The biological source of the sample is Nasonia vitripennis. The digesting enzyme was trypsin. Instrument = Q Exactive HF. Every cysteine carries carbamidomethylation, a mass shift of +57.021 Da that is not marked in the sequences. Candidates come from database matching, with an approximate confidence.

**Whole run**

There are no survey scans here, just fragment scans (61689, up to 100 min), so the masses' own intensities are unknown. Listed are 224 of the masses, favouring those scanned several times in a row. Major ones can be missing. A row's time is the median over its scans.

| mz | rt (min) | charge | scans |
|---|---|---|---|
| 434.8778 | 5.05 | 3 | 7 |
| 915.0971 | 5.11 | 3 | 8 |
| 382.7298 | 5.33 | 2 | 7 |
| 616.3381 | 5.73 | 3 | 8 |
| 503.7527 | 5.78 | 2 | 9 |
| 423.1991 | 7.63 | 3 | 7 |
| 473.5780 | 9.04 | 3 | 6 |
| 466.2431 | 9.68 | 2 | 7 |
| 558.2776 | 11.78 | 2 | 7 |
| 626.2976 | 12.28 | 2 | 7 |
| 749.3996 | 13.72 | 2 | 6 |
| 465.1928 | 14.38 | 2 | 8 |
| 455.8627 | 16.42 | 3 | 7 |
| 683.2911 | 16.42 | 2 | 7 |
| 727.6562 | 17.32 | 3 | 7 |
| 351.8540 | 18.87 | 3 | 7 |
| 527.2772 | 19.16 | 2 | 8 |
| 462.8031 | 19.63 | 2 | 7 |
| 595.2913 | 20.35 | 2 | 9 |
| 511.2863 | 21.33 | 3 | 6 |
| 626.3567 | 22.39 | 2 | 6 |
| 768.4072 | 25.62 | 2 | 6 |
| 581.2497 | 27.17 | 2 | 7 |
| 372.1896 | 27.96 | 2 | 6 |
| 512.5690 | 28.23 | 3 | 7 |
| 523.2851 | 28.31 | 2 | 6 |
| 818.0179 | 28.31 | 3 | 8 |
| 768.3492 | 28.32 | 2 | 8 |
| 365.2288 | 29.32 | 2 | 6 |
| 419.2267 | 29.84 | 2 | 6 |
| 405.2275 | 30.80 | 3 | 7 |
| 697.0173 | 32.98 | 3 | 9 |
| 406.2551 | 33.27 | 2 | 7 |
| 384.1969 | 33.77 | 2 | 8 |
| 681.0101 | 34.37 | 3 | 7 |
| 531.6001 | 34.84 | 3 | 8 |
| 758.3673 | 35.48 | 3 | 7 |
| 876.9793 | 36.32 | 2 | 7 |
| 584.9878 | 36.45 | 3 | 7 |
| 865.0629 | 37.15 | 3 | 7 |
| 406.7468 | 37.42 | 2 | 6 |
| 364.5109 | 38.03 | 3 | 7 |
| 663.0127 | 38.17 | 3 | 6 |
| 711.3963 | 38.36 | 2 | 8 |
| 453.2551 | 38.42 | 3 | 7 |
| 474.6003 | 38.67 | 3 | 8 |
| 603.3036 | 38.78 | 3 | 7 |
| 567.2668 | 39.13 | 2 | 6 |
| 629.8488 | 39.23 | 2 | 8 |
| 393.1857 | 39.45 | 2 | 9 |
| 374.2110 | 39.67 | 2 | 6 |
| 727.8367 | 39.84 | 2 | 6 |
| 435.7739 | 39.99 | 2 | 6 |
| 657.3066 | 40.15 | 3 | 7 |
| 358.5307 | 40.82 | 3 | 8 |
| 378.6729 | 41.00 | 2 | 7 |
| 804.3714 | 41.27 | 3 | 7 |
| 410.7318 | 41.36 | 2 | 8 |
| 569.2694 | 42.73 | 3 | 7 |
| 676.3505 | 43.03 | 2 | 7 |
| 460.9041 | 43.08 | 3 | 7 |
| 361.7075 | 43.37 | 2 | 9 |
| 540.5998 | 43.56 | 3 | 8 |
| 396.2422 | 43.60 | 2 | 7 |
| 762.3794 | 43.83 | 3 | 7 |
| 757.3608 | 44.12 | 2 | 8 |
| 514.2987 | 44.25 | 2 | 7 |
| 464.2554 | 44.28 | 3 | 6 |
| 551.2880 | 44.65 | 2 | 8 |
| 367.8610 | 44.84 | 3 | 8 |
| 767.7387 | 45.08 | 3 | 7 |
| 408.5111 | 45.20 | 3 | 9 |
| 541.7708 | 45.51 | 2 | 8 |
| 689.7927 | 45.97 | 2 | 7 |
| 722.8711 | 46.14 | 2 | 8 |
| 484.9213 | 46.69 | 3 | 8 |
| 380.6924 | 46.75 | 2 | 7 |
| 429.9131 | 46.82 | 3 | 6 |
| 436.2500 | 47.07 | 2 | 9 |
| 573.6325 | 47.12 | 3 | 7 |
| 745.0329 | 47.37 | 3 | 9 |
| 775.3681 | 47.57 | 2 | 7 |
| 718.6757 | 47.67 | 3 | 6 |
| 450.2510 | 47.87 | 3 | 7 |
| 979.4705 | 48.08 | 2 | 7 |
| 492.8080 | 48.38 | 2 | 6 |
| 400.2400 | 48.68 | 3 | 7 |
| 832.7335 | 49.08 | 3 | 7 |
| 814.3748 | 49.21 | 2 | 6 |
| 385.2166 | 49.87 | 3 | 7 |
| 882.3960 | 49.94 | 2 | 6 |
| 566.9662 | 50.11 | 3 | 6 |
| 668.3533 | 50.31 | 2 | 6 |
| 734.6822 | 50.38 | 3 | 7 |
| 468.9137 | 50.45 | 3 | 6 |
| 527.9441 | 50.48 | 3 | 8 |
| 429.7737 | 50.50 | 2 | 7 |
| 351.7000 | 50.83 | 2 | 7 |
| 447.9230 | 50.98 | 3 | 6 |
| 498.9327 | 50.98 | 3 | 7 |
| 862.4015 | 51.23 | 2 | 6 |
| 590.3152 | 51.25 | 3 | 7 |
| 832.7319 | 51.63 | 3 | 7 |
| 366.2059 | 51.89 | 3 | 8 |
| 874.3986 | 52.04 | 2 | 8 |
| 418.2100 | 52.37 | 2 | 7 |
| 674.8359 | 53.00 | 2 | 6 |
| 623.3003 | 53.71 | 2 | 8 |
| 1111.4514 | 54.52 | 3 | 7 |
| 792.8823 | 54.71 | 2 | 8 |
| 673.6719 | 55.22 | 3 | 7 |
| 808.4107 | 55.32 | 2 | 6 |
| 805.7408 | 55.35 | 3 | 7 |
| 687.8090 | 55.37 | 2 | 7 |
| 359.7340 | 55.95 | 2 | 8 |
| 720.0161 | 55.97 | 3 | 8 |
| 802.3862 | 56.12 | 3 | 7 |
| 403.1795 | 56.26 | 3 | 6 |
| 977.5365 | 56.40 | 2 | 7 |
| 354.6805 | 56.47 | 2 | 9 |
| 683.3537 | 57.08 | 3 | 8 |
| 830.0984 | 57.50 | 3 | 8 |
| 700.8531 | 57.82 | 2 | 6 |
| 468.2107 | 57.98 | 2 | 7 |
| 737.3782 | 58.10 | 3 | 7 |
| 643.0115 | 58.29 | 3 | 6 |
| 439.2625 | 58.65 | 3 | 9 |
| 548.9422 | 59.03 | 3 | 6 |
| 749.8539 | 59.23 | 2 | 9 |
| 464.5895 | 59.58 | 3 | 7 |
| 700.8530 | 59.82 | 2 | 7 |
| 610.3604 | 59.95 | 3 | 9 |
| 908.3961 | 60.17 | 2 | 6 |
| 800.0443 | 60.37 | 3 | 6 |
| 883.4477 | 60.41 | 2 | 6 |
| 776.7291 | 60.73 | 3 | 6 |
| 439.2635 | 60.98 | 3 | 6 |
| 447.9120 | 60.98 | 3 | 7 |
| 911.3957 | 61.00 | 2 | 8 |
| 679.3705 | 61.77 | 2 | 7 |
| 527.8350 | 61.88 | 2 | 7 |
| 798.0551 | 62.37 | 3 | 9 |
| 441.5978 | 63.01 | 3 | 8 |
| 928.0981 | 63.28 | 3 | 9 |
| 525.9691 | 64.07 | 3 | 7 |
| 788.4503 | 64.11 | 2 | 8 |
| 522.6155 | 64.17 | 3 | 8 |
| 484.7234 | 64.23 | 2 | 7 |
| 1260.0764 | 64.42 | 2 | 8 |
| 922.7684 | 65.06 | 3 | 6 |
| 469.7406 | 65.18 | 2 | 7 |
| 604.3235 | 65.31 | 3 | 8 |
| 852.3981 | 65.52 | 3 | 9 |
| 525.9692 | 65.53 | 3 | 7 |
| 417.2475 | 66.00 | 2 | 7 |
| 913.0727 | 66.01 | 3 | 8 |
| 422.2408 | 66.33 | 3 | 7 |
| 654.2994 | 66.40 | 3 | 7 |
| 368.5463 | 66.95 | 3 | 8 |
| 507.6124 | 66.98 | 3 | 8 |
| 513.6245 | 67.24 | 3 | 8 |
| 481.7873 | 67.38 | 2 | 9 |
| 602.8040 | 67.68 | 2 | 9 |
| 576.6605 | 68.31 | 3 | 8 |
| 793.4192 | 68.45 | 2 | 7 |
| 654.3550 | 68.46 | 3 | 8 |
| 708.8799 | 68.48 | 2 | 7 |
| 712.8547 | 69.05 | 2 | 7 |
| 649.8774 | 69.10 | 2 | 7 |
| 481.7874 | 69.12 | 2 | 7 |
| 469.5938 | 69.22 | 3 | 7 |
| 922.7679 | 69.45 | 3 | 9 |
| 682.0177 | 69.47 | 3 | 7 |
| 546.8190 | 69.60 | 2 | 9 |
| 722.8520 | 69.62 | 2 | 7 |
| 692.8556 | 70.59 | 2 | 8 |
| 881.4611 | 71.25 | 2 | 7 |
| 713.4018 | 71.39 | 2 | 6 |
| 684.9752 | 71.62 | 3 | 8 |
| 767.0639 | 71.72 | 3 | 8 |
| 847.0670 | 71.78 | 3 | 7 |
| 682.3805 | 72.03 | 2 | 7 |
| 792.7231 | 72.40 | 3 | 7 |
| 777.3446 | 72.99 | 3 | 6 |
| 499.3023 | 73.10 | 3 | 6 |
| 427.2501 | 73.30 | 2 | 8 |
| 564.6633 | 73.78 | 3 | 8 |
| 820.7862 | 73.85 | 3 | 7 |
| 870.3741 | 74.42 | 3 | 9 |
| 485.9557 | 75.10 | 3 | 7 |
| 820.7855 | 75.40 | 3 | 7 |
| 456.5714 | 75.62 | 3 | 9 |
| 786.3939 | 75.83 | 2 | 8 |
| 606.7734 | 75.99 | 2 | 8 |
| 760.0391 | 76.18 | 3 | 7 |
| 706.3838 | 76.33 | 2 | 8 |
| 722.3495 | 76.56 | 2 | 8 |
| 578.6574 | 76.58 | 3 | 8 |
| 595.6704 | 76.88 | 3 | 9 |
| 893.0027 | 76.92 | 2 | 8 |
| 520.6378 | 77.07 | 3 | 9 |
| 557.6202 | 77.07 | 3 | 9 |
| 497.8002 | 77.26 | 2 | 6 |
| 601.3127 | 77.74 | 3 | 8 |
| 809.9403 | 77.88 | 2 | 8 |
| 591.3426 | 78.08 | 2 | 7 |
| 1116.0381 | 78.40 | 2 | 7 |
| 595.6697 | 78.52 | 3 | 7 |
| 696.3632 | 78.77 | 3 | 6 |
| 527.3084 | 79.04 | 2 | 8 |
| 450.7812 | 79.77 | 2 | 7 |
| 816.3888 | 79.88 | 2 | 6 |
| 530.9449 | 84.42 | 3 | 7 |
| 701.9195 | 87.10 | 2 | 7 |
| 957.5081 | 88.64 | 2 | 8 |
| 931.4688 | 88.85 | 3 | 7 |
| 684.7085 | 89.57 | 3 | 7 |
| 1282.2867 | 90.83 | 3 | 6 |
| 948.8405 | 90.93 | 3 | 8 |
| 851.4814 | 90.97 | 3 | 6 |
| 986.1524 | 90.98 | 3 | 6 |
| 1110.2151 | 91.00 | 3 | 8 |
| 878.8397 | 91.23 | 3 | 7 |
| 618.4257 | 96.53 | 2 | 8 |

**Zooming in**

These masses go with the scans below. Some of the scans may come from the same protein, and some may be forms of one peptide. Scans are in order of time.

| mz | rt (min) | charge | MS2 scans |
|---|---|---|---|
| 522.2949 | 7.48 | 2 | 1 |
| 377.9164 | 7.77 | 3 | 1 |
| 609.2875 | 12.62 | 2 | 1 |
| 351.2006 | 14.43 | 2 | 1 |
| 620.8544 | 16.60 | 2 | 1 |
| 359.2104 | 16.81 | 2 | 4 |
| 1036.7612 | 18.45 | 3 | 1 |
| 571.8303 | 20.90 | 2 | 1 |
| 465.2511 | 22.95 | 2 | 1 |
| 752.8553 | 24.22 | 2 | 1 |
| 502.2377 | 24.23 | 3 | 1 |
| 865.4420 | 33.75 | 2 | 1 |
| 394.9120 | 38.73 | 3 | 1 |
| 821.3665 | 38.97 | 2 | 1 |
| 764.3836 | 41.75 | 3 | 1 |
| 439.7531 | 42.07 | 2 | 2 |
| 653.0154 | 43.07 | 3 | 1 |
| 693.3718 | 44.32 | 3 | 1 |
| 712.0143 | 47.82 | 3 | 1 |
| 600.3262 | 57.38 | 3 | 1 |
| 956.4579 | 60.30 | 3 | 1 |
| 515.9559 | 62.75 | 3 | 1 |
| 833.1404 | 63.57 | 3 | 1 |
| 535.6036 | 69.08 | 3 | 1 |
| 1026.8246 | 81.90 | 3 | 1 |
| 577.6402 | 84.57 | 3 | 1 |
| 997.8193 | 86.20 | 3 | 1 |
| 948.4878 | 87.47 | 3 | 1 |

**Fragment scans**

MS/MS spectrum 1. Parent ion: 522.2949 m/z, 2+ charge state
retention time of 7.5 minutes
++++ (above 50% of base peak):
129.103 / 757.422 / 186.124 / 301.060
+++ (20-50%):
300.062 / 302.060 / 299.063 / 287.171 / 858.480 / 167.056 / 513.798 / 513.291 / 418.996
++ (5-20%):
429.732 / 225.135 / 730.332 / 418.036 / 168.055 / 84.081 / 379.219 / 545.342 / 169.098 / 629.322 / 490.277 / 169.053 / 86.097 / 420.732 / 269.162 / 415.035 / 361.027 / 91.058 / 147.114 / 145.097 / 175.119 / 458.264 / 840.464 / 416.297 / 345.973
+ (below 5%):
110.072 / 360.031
Leading candidate: GKTPDEIRK (0.99)
Fragment matches:
mz,ion
84.081,imm. K-NH3
86.097,imm. L/I
129.103,y1-H2O
147.114,y1
169.098,b2-NH3
186.124,b2
269.162,b3-H2O
287.171,b3
379.219,y6++
416.297,y3
420.732,y7-H2O++
429.732,y7++
513.291,p-H2O++
513.798,p-H2O++ 13C
545.342,y4
757.422,y6
840.464,y7-H2O
858.480,y7

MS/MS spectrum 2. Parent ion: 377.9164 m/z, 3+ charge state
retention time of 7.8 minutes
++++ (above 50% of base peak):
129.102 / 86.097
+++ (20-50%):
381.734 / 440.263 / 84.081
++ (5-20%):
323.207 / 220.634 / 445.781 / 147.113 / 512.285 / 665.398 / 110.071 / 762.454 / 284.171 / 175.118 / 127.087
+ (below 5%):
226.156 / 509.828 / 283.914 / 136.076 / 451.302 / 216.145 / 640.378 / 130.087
Leading candidate: IKKPPKPAPR (0.99)
Fragment matches:
mz,ion
84.081,imm. K-NH3
86.097,imm. L/I
175.118,y1
220.634,y4++
226.156,int KP
323.207,int KPP
381.734,y7++
440.263,y4
445.781,y8++
451.302,int KKPP
509.828,y9++
762.454,y7

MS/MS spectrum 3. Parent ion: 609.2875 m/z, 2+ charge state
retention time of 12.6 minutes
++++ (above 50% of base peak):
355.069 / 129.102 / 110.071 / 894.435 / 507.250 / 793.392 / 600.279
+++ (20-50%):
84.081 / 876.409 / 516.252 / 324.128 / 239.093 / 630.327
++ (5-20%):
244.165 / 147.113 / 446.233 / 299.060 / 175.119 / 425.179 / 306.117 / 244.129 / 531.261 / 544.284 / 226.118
Leading candidate: DAHTYVNNQR (0.99)
Fragment matches:
mz,ion
110.071,imm. H
175.119,y1
306.117,b3-H2O
324.128,b3
425.179,b4
507.250,y8-H2O++
516.252,y8++
531.261,y4
600.279,p-H2O++
630.327,y5
793.392,y6
894.435,y7

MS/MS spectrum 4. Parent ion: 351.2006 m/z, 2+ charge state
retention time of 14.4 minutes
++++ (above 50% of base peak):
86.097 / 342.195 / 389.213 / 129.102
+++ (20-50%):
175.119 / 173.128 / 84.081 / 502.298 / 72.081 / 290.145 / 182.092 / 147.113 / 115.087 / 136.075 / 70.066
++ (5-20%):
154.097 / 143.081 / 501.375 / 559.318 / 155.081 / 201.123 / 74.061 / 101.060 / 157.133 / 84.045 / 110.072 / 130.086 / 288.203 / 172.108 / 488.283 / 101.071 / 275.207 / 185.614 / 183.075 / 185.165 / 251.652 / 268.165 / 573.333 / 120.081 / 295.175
Leading candidate: AAAAELR (0.90)
Fragment matches:
mz,ion
84.045,imm. E-H2O
86.097,imm. L/I
115.087,a2
143.081,b2
175.119,y1
288.203,y2
342.195,p-H2O++
488.283,y4
559.318,y5

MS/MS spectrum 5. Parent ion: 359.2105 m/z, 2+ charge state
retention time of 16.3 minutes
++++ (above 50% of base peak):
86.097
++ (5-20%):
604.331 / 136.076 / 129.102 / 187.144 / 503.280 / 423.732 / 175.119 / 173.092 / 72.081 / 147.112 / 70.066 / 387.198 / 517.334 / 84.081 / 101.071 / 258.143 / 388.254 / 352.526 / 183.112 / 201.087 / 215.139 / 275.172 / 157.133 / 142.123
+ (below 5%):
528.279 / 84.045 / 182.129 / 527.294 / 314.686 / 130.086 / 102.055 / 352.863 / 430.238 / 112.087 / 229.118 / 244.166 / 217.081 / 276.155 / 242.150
Leading candidate: LTDAVAK (0.80) or IDTGIAK (0.15)
Fragment matches for the leading candidate:
mz,ion
72.081,imm. V
84.081,imm. K-NH3
86.097,imm. L/I
129.102,y1-H2O
130.086,y1-NH3
147.112,y1
187.144,a2
215.139,b2
217.081,int TD
242.150,int AVA
388.254,y4
503.280,y5
604.331,y6

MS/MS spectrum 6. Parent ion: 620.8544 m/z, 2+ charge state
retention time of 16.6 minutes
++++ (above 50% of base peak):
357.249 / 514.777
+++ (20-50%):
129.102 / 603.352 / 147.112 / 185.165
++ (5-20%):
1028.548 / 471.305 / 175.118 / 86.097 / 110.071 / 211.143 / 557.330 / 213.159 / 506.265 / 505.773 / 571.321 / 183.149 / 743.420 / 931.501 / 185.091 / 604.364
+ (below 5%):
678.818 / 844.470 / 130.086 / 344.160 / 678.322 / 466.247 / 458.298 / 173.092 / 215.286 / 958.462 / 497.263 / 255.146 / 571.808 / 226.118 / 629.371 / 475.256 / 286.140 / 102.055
Leading candidate: VLPSTNGTPAKR (0.99)
Fragment matches:
mz,ion
86.097,imm. L/I
175.118,y1
183.149,int LP-CO
185.091,int PS
185.165,a2
211.143,int LP
213.159,b2
286.140,int PST
466.247,y9++
471.305,y4
505.773,y10-H2O++
506.265,y10-NH3++
514.777,y10++
571.321,y11++
629.371,y6
743.420,y7
844.470,y8
931.501,y9
1028.548,y10

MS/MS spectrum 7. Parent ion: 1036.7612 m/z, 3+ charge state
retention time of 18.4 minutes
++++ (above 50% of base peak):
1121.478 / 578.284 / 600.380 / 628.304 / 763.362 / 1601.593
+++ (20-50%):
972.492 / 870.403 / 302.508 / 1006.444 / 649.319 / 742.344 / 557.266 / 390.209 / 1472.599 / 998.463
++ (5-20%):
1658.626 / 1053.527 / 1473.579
Leading candidate: RAEEAANQQDDDEEGNDVDNENASTSQR isolated at M+1 (0.85)
Fragment matches:
mz,ion
390.209,y3
557.266,b5
578.284,y5
628.304,b6
649.319,y6
742.344,b7
763.362,y7
870.403,b8
998.463,b9
1006.444,y9
1121.478,y10
1472.599,b13
1658.626,b15

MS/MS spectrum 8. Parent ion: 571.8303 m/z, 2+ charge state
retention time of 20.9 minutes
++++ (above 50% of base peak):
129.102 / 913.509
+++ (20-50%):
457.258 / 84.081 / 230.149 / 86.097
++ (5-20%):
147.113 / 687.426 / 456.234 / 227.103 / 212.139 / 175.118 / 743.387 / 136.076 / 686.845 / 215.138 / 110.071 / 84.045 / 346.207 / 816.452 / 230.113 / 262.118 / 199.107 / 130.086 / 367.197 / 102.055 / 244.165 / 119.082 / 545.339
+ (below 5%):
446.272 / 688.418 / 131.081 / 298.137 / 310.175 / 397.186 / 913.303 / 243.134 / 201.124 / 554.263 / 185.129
Leading candidate: TKPEAAVAISR (0.99)
Fragment matches:
mz,ion
84.045,imm. E-H2O
84.081,imm. K-NH3
86.097,imm. L/I
102.055,imm. E
175.118,y1
212.139,b2-H2O
230.149,b2
298.137,int PEA
310.175,b3-NH3
446.272,y4
457.258,y9++
545.339,y5
816.452,y8
913.509,y9

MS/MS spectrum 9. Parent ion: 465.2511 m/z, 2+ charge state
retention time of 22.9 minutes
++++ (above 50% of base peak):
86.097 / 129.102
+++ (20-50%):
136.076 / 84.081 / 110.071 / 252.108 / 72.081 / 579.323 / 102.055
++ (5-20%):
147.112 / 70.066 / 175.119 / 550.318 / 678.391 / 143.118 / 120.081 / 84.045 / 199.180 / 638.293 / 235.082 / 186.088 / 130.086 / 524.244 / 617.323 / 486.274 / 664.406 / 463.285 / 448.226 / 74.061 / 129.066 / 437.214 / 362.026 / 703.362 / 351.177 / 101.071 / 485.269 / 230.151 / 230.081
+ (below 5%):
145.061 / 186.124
Leading candidate: NHVLFSGR (0.90)
Fragment matches:
mz,ion
72.081,imm. V
86.097,imm. L/I
110.071,imm. H
120.081,imm. F
145.061,int SG
175.119,y1
235.082,b2-NH3
252.108,b2
351.177,b3
448.226,y4-H2O
579.323,y5
678.391,y6

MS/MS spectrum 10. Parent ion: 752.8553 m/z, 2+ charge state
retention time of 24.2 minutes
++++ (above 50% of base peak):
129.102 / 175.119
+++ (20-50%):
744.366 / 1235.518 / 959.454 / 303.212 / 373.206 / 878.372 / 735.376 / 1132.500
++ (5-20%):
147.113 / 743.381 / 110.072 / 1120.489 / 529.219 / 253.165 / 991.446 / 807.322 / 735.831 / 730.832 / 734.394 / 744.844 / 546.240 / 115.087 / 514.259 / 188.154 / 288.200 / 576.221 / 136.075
Leading candidate: LRDELATCPNCR (0.99)
Fragment matches:
mz,ion
175.119,y1
253.165,b2-NH3
514.259,b4
529.219,y4-NH3
546.240,y4
807.322,y6
878.372,y7
959.454,b8
991.446,y8
1120.489,y9
1235.518,y10

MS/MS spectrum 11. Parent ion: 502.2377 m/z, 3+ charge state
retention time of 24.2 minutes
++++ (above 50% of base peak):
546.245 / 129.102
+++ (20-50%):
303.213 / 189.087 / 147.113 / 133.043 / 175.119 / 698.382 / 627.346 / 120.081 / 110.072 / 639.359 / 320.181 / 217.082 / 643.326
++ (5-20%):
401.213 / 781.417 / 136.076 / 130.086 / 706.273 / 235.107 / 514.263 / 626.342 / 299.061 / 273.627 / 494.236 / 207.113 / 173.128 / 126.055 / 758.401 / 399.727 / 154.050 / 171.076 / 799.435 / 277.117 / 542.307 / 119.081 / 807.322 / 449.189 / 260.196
Same neutral mass as scan 10, in a different charge state and at about the same time. Recurring here: scan 10's b4, y1, y4 and y6.
Leading candidate: LRDELATCPNCR (0.99)
Fragment matches:
mz,ion
133.043,imm. C(cam)
175.119,y1
273.627,y4++
449.189,y3
514.263,b4
546.245,y4
627.346,b5
698.382,b6
706.273,y5
781.417,b7-H2O
799.435,b7
807.322,y6

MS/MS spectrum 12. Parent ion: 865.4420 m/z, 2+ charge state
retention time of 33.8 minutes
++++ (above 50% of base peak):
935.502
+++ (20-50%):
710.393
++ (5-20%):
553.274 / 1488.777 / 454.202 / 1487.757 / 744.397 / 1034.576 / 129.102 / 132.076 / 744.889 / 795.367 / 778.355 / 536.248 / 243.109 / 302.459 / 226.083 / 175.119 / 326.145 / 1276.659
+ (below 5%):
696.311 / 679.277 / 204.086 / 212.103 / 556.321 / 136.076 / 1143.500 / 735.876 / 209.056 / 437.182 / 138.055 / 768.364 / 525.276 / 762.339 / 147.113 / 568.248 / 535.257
Leading candidate: NQPNNQVPQPGPGLNR (0.99)
Fragment matches:
mz,ion
175.119,y1
212.103,int PN
226.083,b2-NH3
243.109,b2
326.145,int PNN
437.182,b4-NH3
454.202,b4
553.274,int PNNQV
556.321,y5
568.248,b5
679.277,b6-NH3
696.311,b6
710.393,y7
735.876,y14-NH3++
744.397,y14++
778.355,b7-NH3
795.367,b7
935.502,y9
1034.576,y10
1276.659,y12
1487.757,y14

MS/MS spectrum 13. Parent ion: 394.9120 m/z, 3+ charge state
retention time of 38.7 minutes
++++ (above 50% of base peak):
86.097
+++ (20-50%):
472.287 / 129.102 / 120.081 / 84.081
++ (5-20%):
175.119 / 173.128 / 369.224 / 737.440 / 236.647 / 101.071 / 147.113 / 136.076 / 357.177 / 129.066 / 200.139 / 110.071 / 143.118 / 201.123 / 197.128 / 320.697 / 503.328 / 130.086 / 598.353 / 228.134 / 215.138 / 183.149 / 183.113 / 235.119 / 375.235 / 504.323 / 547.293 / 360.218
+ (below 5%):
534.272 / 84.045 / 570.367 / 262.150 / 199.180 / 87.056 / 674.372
Leading candidate: KIPTSALPISR (0.99)
Fragment matches:
mz,ion
84.081,imm. K-NH3
86.097,imm. L/I
175.119,y1
228.134,y4-NH3++
236.647,y4++
262.150,y2
357.177,int PTSA
375.235,y3
472.287,y4
598.353,b6

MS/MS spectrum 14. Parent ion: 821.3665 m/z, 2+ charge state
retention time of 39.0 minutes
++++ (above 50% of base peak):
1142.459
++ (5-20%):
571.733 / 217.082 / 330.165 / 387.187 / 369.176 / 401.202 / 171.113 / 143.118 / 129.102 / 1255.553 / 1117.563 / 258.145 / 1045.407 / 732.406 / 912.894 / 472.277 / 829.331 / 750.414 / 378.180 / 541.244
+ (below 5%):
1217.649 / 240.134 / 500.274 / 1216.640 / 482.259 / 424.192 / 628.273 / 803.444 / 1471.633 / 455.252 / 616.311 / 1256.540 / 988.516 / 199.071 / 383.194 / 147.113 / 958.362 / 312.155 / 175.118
Leading candidate: AVSELPSECQYCAK (0.99)
Fragment matches:
mz,ion
129.102,y1-H2O
143.118,a2
147.113,y1
171.113,b2
199.071,int SE-H2O
217.082,int SE
240.134,b3-H2O
258.145,b3
312.155,int SEL-H2O
330.165,int SEL
369.176,b4-H2O
378.180,y3
387.187,b4
472.277,a5
482.259,b5-H2O
500.274,b5
541.244,y4
571.733,y9++
628.273,y10++
829.331,y6
1045.407,y8
1142.459,y9
1255.553,y10

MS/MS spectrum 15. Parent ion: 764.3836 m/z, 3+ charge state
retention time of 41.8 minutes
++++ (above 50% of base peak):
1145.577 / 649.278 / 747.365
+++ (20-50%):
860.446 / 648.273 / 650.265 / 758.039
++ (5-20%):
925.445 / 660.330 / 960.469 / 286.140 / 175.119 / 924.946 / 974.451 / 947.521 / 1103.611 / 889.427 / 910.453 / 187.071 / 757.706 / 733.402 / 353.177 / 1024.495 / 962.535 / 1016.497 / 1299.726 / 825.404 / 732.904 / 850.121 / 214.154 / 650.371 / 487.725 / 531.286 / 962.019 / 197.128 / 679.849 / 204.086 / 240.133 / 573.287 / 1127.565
Leading candidate: QLQAAEEAGNVEDVDKFNRR isolated at M+2 (0.90)
Fragment matches:
mz,ion
175.119,y1
214.154,a2
757.706,p-H2O+++
758.039,p-NH3+++
889.427,y15++
924.946,y16++
925.445,y16++ 13C
960.469,y17++
1024.495,y18++

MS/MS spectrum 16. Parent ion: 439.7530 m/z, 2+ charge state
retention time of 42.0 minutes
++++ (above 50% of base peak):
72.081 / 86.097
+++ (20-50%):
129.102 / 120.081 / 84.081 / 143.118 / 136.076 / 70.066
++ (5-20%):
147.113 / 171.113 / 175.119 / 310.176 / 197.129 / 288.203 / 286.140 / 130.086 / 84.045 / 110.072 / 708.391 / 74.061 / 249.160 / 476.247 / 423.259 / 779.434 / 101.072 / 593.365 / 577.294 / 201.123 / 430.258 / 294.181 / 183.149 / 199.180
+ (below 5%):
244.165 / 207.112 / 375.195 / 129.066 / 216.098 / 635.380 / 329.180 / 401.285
Leading candidate: VADGLLYK (0.99)
Fragment matches:
mz,ion
72.081,imm. V
84.081,imm. K-NH3
86.097,imm. L/I
129.102,y1-H2O
130.086,y1-NH3
136.076,imm. Y
143.118,a2
147.113,y1
171.113,b2
286.140,b3
310.176,y2
423.259,y3
593.365,y5
708.391,y6
779.434,y7

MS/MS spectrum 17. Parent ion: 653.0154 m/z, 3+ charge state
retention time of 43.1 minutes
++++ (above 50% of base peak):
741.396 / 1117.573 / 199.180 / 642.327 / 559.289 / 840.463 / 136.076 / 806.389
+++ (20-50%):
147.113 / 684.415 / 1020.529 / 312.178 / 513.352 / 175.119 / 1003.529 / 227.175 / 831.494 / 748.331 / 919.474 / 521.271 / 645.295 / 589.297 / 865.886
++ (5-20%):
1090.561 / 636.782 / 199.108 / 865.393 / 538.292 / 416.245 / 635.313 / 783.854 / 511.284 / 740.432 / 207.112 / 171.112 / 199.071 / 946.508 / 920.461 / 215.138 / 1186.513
Leading candidate: KGEPVMVVPTISDEEAKK (0.90)
Fragment matches:
mz,ion
147.113,y1
171.112,int PT-CO
199.108,int PT
215.138,int TI
511.284,b5
559.289,y10++
642.327,b6
741.396,b7
806.389,y7
840.463,b8
919.474,y8
1020.529,y9
1117.573,y10

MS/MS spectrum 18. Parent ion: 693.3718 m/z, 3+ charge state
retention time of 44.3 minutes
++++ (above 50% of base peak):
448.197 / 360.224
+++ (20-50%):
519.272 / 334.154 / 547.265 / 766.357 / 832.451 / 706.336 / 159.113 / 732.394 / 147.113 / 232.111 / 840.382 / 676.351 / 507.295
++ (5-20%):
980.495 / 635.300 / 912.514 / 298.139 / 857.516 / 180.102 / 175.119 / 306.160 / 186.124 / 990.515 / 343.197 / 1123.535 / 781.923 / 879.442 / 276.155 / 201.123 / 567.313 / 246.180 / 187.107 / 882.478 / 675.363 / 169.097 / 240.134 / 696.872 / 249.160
Leading candidate: VSEVTVASAETFPLKKDEK (0.99)
Fragment matches:
mz,ion
147.113,y1
159.113,a2
169.097,b2-H2O
187.107,b2
276.155,y2
298.139,b3-H2O
519.272,y4
696.872,y12++
732.394,y13++
781.923,y14++
832.451,y15++
857.516,y7
Likely also present: GASHSALTDMQTITQESSSK/3 at m/z 693.66, with y7 766.357, b9 840.382, y8 879.442, y9 980.495

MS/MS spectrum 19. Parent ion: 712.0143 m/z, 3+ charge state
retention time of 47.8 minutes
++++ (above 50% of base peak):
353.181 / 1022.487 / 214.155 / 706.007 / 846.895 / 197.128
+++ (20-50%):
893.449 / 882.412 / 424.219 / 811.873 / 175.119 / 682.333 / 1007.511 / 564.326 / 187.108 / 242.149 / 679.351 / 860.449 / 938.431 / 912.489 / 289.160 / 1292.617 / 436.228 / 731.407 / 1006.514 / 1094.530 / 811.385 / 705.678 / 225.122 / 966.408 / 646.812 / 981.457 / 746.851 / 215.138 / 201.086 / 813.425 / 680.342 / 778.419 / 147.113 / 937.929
Leading candidate: QLQAAEEAGNVEDVDKFNR isolated at M+1 (0.99)
Fragment matches:
mz,ion
175.119,y1
201.086,int AE
214.155,a2
225.122,b2-NH3
242.149,b2
289.160,y2
353.181,b3-NH3
424.219,b4-NH3
436.228,y3
564.326,y4
646.812,y11++
679.351,y5
682.333,y12++
705.678,p-H2O+++
706.007,p-NH3+++
746.851,y13++
778.419,y6
811.385,y14++
846.895,y15++
882.412,y16++
893.449,y7
937.929,y17-NH3++
938.431,y17-NH3++ 13C
1022.487,y8
1292.617,y11

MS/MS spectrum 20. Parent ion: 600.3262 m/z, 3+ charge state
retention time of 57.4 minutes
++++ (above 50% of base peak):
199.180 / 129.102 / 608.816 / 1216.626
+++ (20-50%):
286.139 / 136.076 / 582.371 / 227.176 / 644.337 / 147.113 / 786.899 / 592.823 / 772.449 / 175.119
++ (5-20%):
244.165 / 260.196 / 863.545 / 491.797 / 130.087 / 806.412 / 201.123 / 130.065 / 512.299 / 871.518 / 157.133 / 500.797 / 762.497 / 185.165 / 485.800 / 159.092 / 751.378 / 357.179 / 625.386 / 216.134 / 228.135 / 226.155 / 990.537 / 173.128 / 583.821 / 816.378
Leading candidate: LIADVAPEAIKECELK (0.99)
Fragment matches:
mz,ion
129.102,y1-H2O
130.087,y1-NH3
147.113,y1
199.180,a2
227.176,b2
260.196,y2
286.139,int ADV
357.179,int ADVA
512.299,b5
608.816,y10++
644.337,y11++
751.378,y13++
786.899,y14++
806.412,y6
990.537,y8
1216.626,y10

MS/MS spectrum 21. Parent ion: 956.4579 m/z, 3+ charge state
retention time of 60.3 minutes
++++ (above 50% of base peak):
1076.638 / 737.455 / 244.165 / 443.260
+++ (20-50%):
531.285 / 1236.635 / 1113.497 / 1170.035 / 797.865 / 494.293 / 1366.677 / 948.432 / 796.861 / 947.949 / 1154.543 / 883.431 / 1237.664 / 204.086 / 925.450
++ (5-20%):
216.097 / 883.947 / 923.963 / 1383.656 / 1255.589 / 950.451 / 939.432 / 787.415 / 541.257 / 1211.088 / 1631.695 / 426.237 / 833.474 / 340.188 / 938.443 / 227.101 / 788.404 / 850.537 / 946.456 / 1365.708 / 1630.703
Leading candidate: SQKVPTNIDCDNEECPELPSPIVPK isolated at M+1 (0.80)
Fragment matches:
mz,ion
216.097,b2
227.101,int PE
244.165,y2
340.188,int PEL
426.237,b4-NH3
443.260,b4
494.293,int PSPIV
541.257,int PTNID
737.455,y7
850.537,y8
950.451,p-NH3+++
1076.638,y10
1113.497,y19++
1365.708,y12
1630.703,b14
1631.695,b14 13C

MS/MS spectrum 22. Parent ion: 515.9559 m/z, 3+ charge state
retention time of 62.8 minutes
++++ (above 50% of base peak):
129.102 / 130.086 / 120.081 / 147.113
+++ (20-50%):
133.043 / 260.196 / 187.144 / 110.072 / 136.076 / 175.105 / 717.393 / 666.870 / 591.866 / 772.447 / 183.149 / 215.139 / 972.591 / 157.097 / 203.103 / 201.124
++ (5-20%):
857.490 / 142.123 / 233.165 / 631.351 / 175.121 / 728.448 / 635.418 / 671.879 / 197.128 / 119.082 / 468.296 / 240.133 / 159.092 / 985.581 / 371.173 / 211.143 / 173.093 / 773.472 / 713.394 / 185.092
Leading candidate: TTCPLSLHYVILK isolated at M+1 (0.99)
Fragment matches:
mz,ion
110.072,imm. H
129.102,y1-H2O
130.086,y1-NH3
133.043,imm. C(cam)
136.076,imm. Y
147.113,y1
175.105,a2
183.149,int PL-CO
185.092,b2-H2O
187.144,y3++
201.124,int LS
203.103,b2
211.143,int PL
260.196,y2
371.173,int CPL
591.866,y10++
635.418,y5
671.879,y11++
713.394,y12-H2O++
972.591,y8

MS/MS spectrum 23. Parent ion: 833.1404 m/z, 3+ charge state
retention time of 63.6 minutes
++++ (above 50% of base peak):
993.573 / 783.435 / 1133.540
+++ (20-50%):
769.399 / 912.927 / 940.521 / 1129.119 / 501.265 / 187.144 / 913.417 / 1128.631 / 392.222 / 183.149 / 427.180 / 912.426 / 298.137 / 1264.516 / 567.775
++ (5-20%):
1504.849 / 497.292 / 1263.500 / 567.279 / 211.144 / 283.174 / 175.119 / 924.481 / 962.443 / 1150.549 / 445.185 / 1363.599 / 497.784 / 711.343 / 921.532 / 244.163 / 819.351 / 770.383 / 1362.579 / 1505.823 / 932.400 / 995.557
Leading candidate: KIPALQAAGALGQDGLPLPGKPEQK (0.60)
Fragment matches:
mz,ion
283.174,int PGK
392.222,y7++
497.292,y9++
501.265,y4
783.435,y7
993.573,y9
1128.631,y23++
1504.849,b16

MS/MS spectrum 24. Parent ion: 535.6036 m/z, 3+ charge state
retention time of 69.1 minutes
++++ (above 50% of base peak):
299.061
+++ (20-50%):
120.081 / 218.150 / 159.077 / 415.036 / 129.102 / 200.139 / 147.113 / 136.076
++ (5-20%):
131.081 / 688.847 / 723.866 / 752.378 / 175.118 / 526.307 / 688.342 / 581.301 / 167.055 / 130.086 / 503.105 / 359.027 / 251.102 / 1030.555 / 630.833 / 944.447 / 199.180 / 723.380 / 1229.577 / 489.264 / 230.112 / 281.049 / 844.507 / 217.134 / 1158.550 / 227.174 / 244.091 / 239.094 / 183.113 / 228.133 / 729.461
Leading candidate: TGADVMEALRDIDAK (0.99)
Fragment matches:
mz,ion
129.102,y1-H2O
130.086,y1-NH3
131.081,a2
147.113,y1
159.077,b2
200.139,y2-H2O
218.150,y2
230.112,b3
244.091,int GAD
581.301,y10++
630.833,y11++
688.342,y12++
688.847,y12++ 13C
723.866,y13++
752.378,y14++
1030.555,y9

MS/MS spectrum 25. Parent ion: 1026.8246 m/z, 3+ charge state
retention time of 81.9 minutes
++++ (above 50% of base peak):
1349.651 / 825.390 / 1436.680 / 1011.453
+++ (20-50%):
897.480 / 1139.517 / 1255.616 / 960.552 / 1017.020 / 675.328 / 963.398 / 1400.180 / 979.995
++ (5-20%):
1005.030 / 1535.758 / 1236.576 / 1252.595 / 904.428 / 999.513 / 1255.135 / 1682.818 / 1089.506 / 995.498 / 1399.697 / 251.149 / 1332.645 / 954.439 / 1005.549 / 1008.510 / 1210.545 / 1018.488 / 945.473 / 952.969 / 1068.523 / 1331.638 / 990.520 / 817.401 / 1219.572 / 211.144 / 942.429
Leading candidate: none found
Some peaks fit a peptide that may have been co-isolated: GKPEGM(+15.99)PFQM(+15.99)FIFVSPIQGEPMAYTSR/3 at m/z 1026.49, with y7 825.390, y8 954.439, y9 1011.453, y10 1139.517, y11 1252.595, y12 1349.651, y13 1436.680, y14 1535.758, y15 1682.818

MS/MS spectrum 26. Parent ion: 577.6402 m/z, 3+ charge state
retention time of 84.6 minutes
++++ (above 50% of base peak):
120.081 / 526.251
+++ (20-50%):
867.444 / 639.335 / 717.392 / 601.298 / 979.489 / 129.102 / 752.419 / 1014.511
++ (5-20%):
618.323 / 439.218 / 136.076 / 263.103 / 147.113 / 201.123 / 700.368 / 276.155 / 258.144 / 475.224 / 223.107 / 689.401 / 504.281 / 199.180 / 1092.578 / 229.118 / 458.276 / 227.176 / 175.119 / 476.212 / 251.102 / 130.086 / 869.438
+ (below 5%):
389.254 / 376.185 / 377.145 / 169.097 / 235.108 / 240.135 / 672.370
Leading candidate: KLFDNVFDLLSYEK (0.99)
Fragment matches:
mz,ion
120.081,imm. F
129.102,y1-H2O
130.086,y1-NH3
136.076,imm. Y
147.113,y1
199.180,int LL-CO
201.123,int LS
223.107,int SY-CO
227.176,int LL
229.118,int DL
235.108,int FD-CO
251.102,int SY
258.144,y2-H2O
263.103,int FD
276.155,y2
376.185,int LFD
377.145,int FDN
389.254,b3
439.218,y3
476.212,int FDNV
504.281,b4
526.251,y4
601.298,b5-NH3
618.323,b5
639.335,y5
689.401,a6
700.368,b6-NH3
717.392,b6
752.419,y6
867.444,y7
979.489,b8
1014.511,y8
1092.578,b9

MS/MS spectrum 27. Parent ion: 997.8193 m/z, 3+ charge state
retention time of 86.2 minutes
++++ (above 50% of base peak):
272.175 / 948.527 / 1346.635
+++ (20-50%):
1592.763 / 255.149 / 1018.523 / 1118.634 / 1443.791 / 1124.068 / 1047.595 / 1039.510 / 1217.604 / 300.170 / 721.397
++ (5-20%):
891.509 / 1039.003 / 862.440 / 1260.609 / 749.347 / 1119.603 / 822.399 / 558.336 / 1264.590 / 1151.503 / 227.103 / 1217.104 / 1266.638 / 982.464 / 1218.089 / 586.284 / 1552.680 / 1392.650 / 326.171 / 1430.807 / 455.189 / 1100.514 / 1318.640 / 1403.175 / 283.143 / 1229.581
Leading candidate: WLGDSWGILFSHPNDFTPVCTTELAK (0.90)
Fragment matches:
mz,ion
272.175,a2
300.170,b2
822.399,y7
982.464,y17++
1018.523,y9
1039.003,y18++
1039.510,y18++ 13C
1124.068,y20++
1217.104,y21++
1217.604,y21++ 13C
1260.609,y22++
1266.638,y11
1346.635,y24++
1403.175,y25++
1592.763,y14

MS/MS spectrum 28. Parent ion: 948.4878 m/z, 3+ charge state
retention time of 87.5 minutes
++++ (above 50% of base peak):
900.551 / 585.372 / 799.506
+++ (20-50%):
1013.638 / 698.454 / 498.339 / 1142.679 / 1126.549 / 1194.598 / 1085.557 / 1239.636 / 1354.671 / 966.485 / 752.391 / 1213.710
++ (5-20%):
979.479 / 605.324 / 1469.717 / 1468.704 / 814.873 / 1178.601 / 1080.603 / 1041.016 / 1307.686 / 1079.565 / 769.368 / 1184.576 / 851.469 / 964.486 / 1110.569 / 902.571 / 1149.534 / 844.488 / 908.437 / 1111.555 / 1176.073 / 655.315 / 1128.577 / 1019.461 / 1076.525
Leading candidate: ASADELLAHAFLDNCAELTTLSPLIR isolated at M+2 (0.99)
Fragment matches:
mz,ion
498.339,y4
585.372,y5
698.454,y6
799.506,y7
814.873,b15++
900.551,y8
908.437,b9
979.479,b10
1013.638,y9
1126.549,b11
1142.679,y10
1213.710,y11
1239.636,b12
1354.671,b13
1468.704,b14
1469.717,b14 13C

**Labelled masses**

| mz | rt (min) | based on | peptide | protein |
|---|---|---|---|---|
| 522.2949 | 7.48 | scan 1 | GKTPDEIRK | a variant or close relative of S-phase kinase-associated protein 1 (A0A7M7R125) |
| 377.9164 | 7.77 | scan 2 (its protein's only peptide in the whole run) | IKKPPKPAPR | non-specific serine/threonine protein kinase (A0A7M7LR17) (rests on one peptide) |
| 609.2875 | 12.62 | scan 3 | DAHTYVNNQR | Afadin (A0A7M7PX46) |
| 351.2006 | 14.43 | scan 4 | AAAAELR | Serine/arginine repetitive matrix protein 1 (A0A7M7T7H7) |
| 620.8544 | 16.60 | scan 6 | VLPSTNGTPAKR | Flap endonuclease 1 (A0A7M7G5D1) |
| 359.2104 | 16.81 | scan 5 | LTDAVAK (uncertain) | Uncharacterized protein (A0A7M7R0C5), if the peptide is right |
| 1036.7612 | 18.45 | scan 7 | RAEEAANQQDDDEEGNDVDNENASTSQR isolated at M+1 | Afadin (A0A7M7PX46) |
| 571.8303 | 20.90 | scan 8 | TKPEAAVAISR | Serine/arginine repetitive matrix protein 1 (A0A7M7T7H7) |
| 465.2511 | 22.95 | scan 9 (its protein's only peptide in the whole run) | NHVLFSGR | Serpin domain-containing protein (A0A7M7G6P2) (rests on one peptide) |
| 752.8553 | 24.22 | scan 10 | LRDELATCPNCR | RING-type domain-containing protein (A0A7M7GBP8) |
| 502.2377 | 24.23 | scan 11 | LRDELATCPNCR | RING-type domain-containing protein (A0A7M7GBP8) |
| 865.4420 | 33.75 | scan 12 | NQPNNQVPQPGPGLNR | Afadin (A0A7M7PX46) |
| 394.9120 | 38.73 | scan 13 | KIPTSALPISR | Serine/arginine repetitive matrix protein 1 (A0A7M7T7H7) |
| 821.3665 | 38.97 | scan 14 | AVSELPSECQYCAK | RING-type domain-containing protein (A0A7M7GBP8) |
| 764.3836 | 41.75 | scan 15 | QLQAAEEAGNVEDVDKFNRR isolated at M+2 | Flap endonuclease 1 (A0A7M7G5D1) |
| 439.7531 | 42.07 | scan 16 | VADGLLYK | DJ-1/PfpI domain-containing protein (A0A7M7QSU8) |
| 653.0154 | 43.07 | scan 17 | KGEPVMVVPTISDEEAKK | 1-Cys peroxiredoxin (A0A7M7H1T5) |
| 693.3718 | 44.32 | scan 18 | VSEVTVASAETFPLKKDEK | Serine/arginine repetitive matrix protein 1 (A0A7M7T7H7) |
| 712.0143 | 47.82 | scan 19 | QLQAAEEAGNVEDVDKFNR isolated at M+1 | Flap endonuclease 1 (A0A7M7G5D1) |
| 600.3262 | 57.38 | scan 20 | LIADVAPEAIKECELK | Flap endonuclease 1 (A0A7M7G5D1) |
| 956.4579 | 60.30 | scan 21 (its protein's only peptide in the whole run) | SQKVPTNIDCDNEECPELPSPIVPK isolated at M+1 (uncertain) | Rab5 GDP/GTP exchange factor (A0A7M7Q0P0), if the peptide is right (rests on one peptide) |
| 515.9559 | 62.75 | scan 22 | TTCPLSLHYVILK isolated at M+1 | RING-type domain-containing protein (A0A7M7GBP8) |
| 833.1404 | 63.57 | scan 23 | KIPALQAAGALGQDGLPLPGKPEQK (uncertain) | RING-type domain-containing protein (A0A7M7GBP8), if the peptide is right |
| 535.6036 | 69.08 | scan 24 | TGADVMEALRDIDAK | RING-type domain-containing protein (A0A7M7GBP8) |
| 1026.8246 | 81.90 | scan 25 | unlabelled | - |
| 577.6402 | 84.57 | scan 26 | KLFDNVFDLLSYEK | RING-type domain-containing protein (A0A7M7GBP8) |
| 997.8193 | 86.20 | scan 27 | WLGDSWGILFSHPNDFTPVCTTELAK | 1-Cys peroxiredoxin (A0A7M7H1T5) |
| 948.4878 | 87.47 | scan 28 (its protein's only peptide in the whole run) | ASADELLAHAFLDNCAELTTLSPLIR isolated at M+2 | non-specific serine/threonine protein kinase (A0A7M7LR17) (rests on one peptide) |

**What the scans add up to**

- Scans 2 and 28: 2 peptides of non-specific serine/threonine protein kinase (A0A7M7LR17). These scans cover residues 151-160 and 484-509 of its 519 residues.
- Scans 3, 7 and 12: 3 peptides of Afadin (A0A7M7PX46). These scans cover residues 447-456, 2442-2469 and 2485-2500 of its 2886 residues.
- Scans 4, 8, 13 and 18: 4 peptides of Serine/arginine repetitive matrix protein 1 (A0A7M7T7H7). These scans cover residues 250-260, 818-824, 931-941 and 982-1000 of its 1343 residues.
- Scans 6, 15, 19 and 20: 4 peptides of Flap endonuclease 1 (100114897, A0A7M7G5D1). These scans cover residues 9-24, 110-129 and 346-357 of its 381 residues.
- Scans 10, 11, 14, 22, 24 and 26: 5 peptides of RING-type domain-containing protein (100123136, A0A7M7GBP8). These scans cover residues 127-138, 155-168, 219-233, 239-252 and 317-329 of its 386 residues. Scan 23 may belong here too.
- Scans 17 and 27: 2 peptides of 1-Cys peroxiredoxin (100117827, A0A7M7H1T5). These scans cover residues 25-50 and 179-196 of its 223 residues.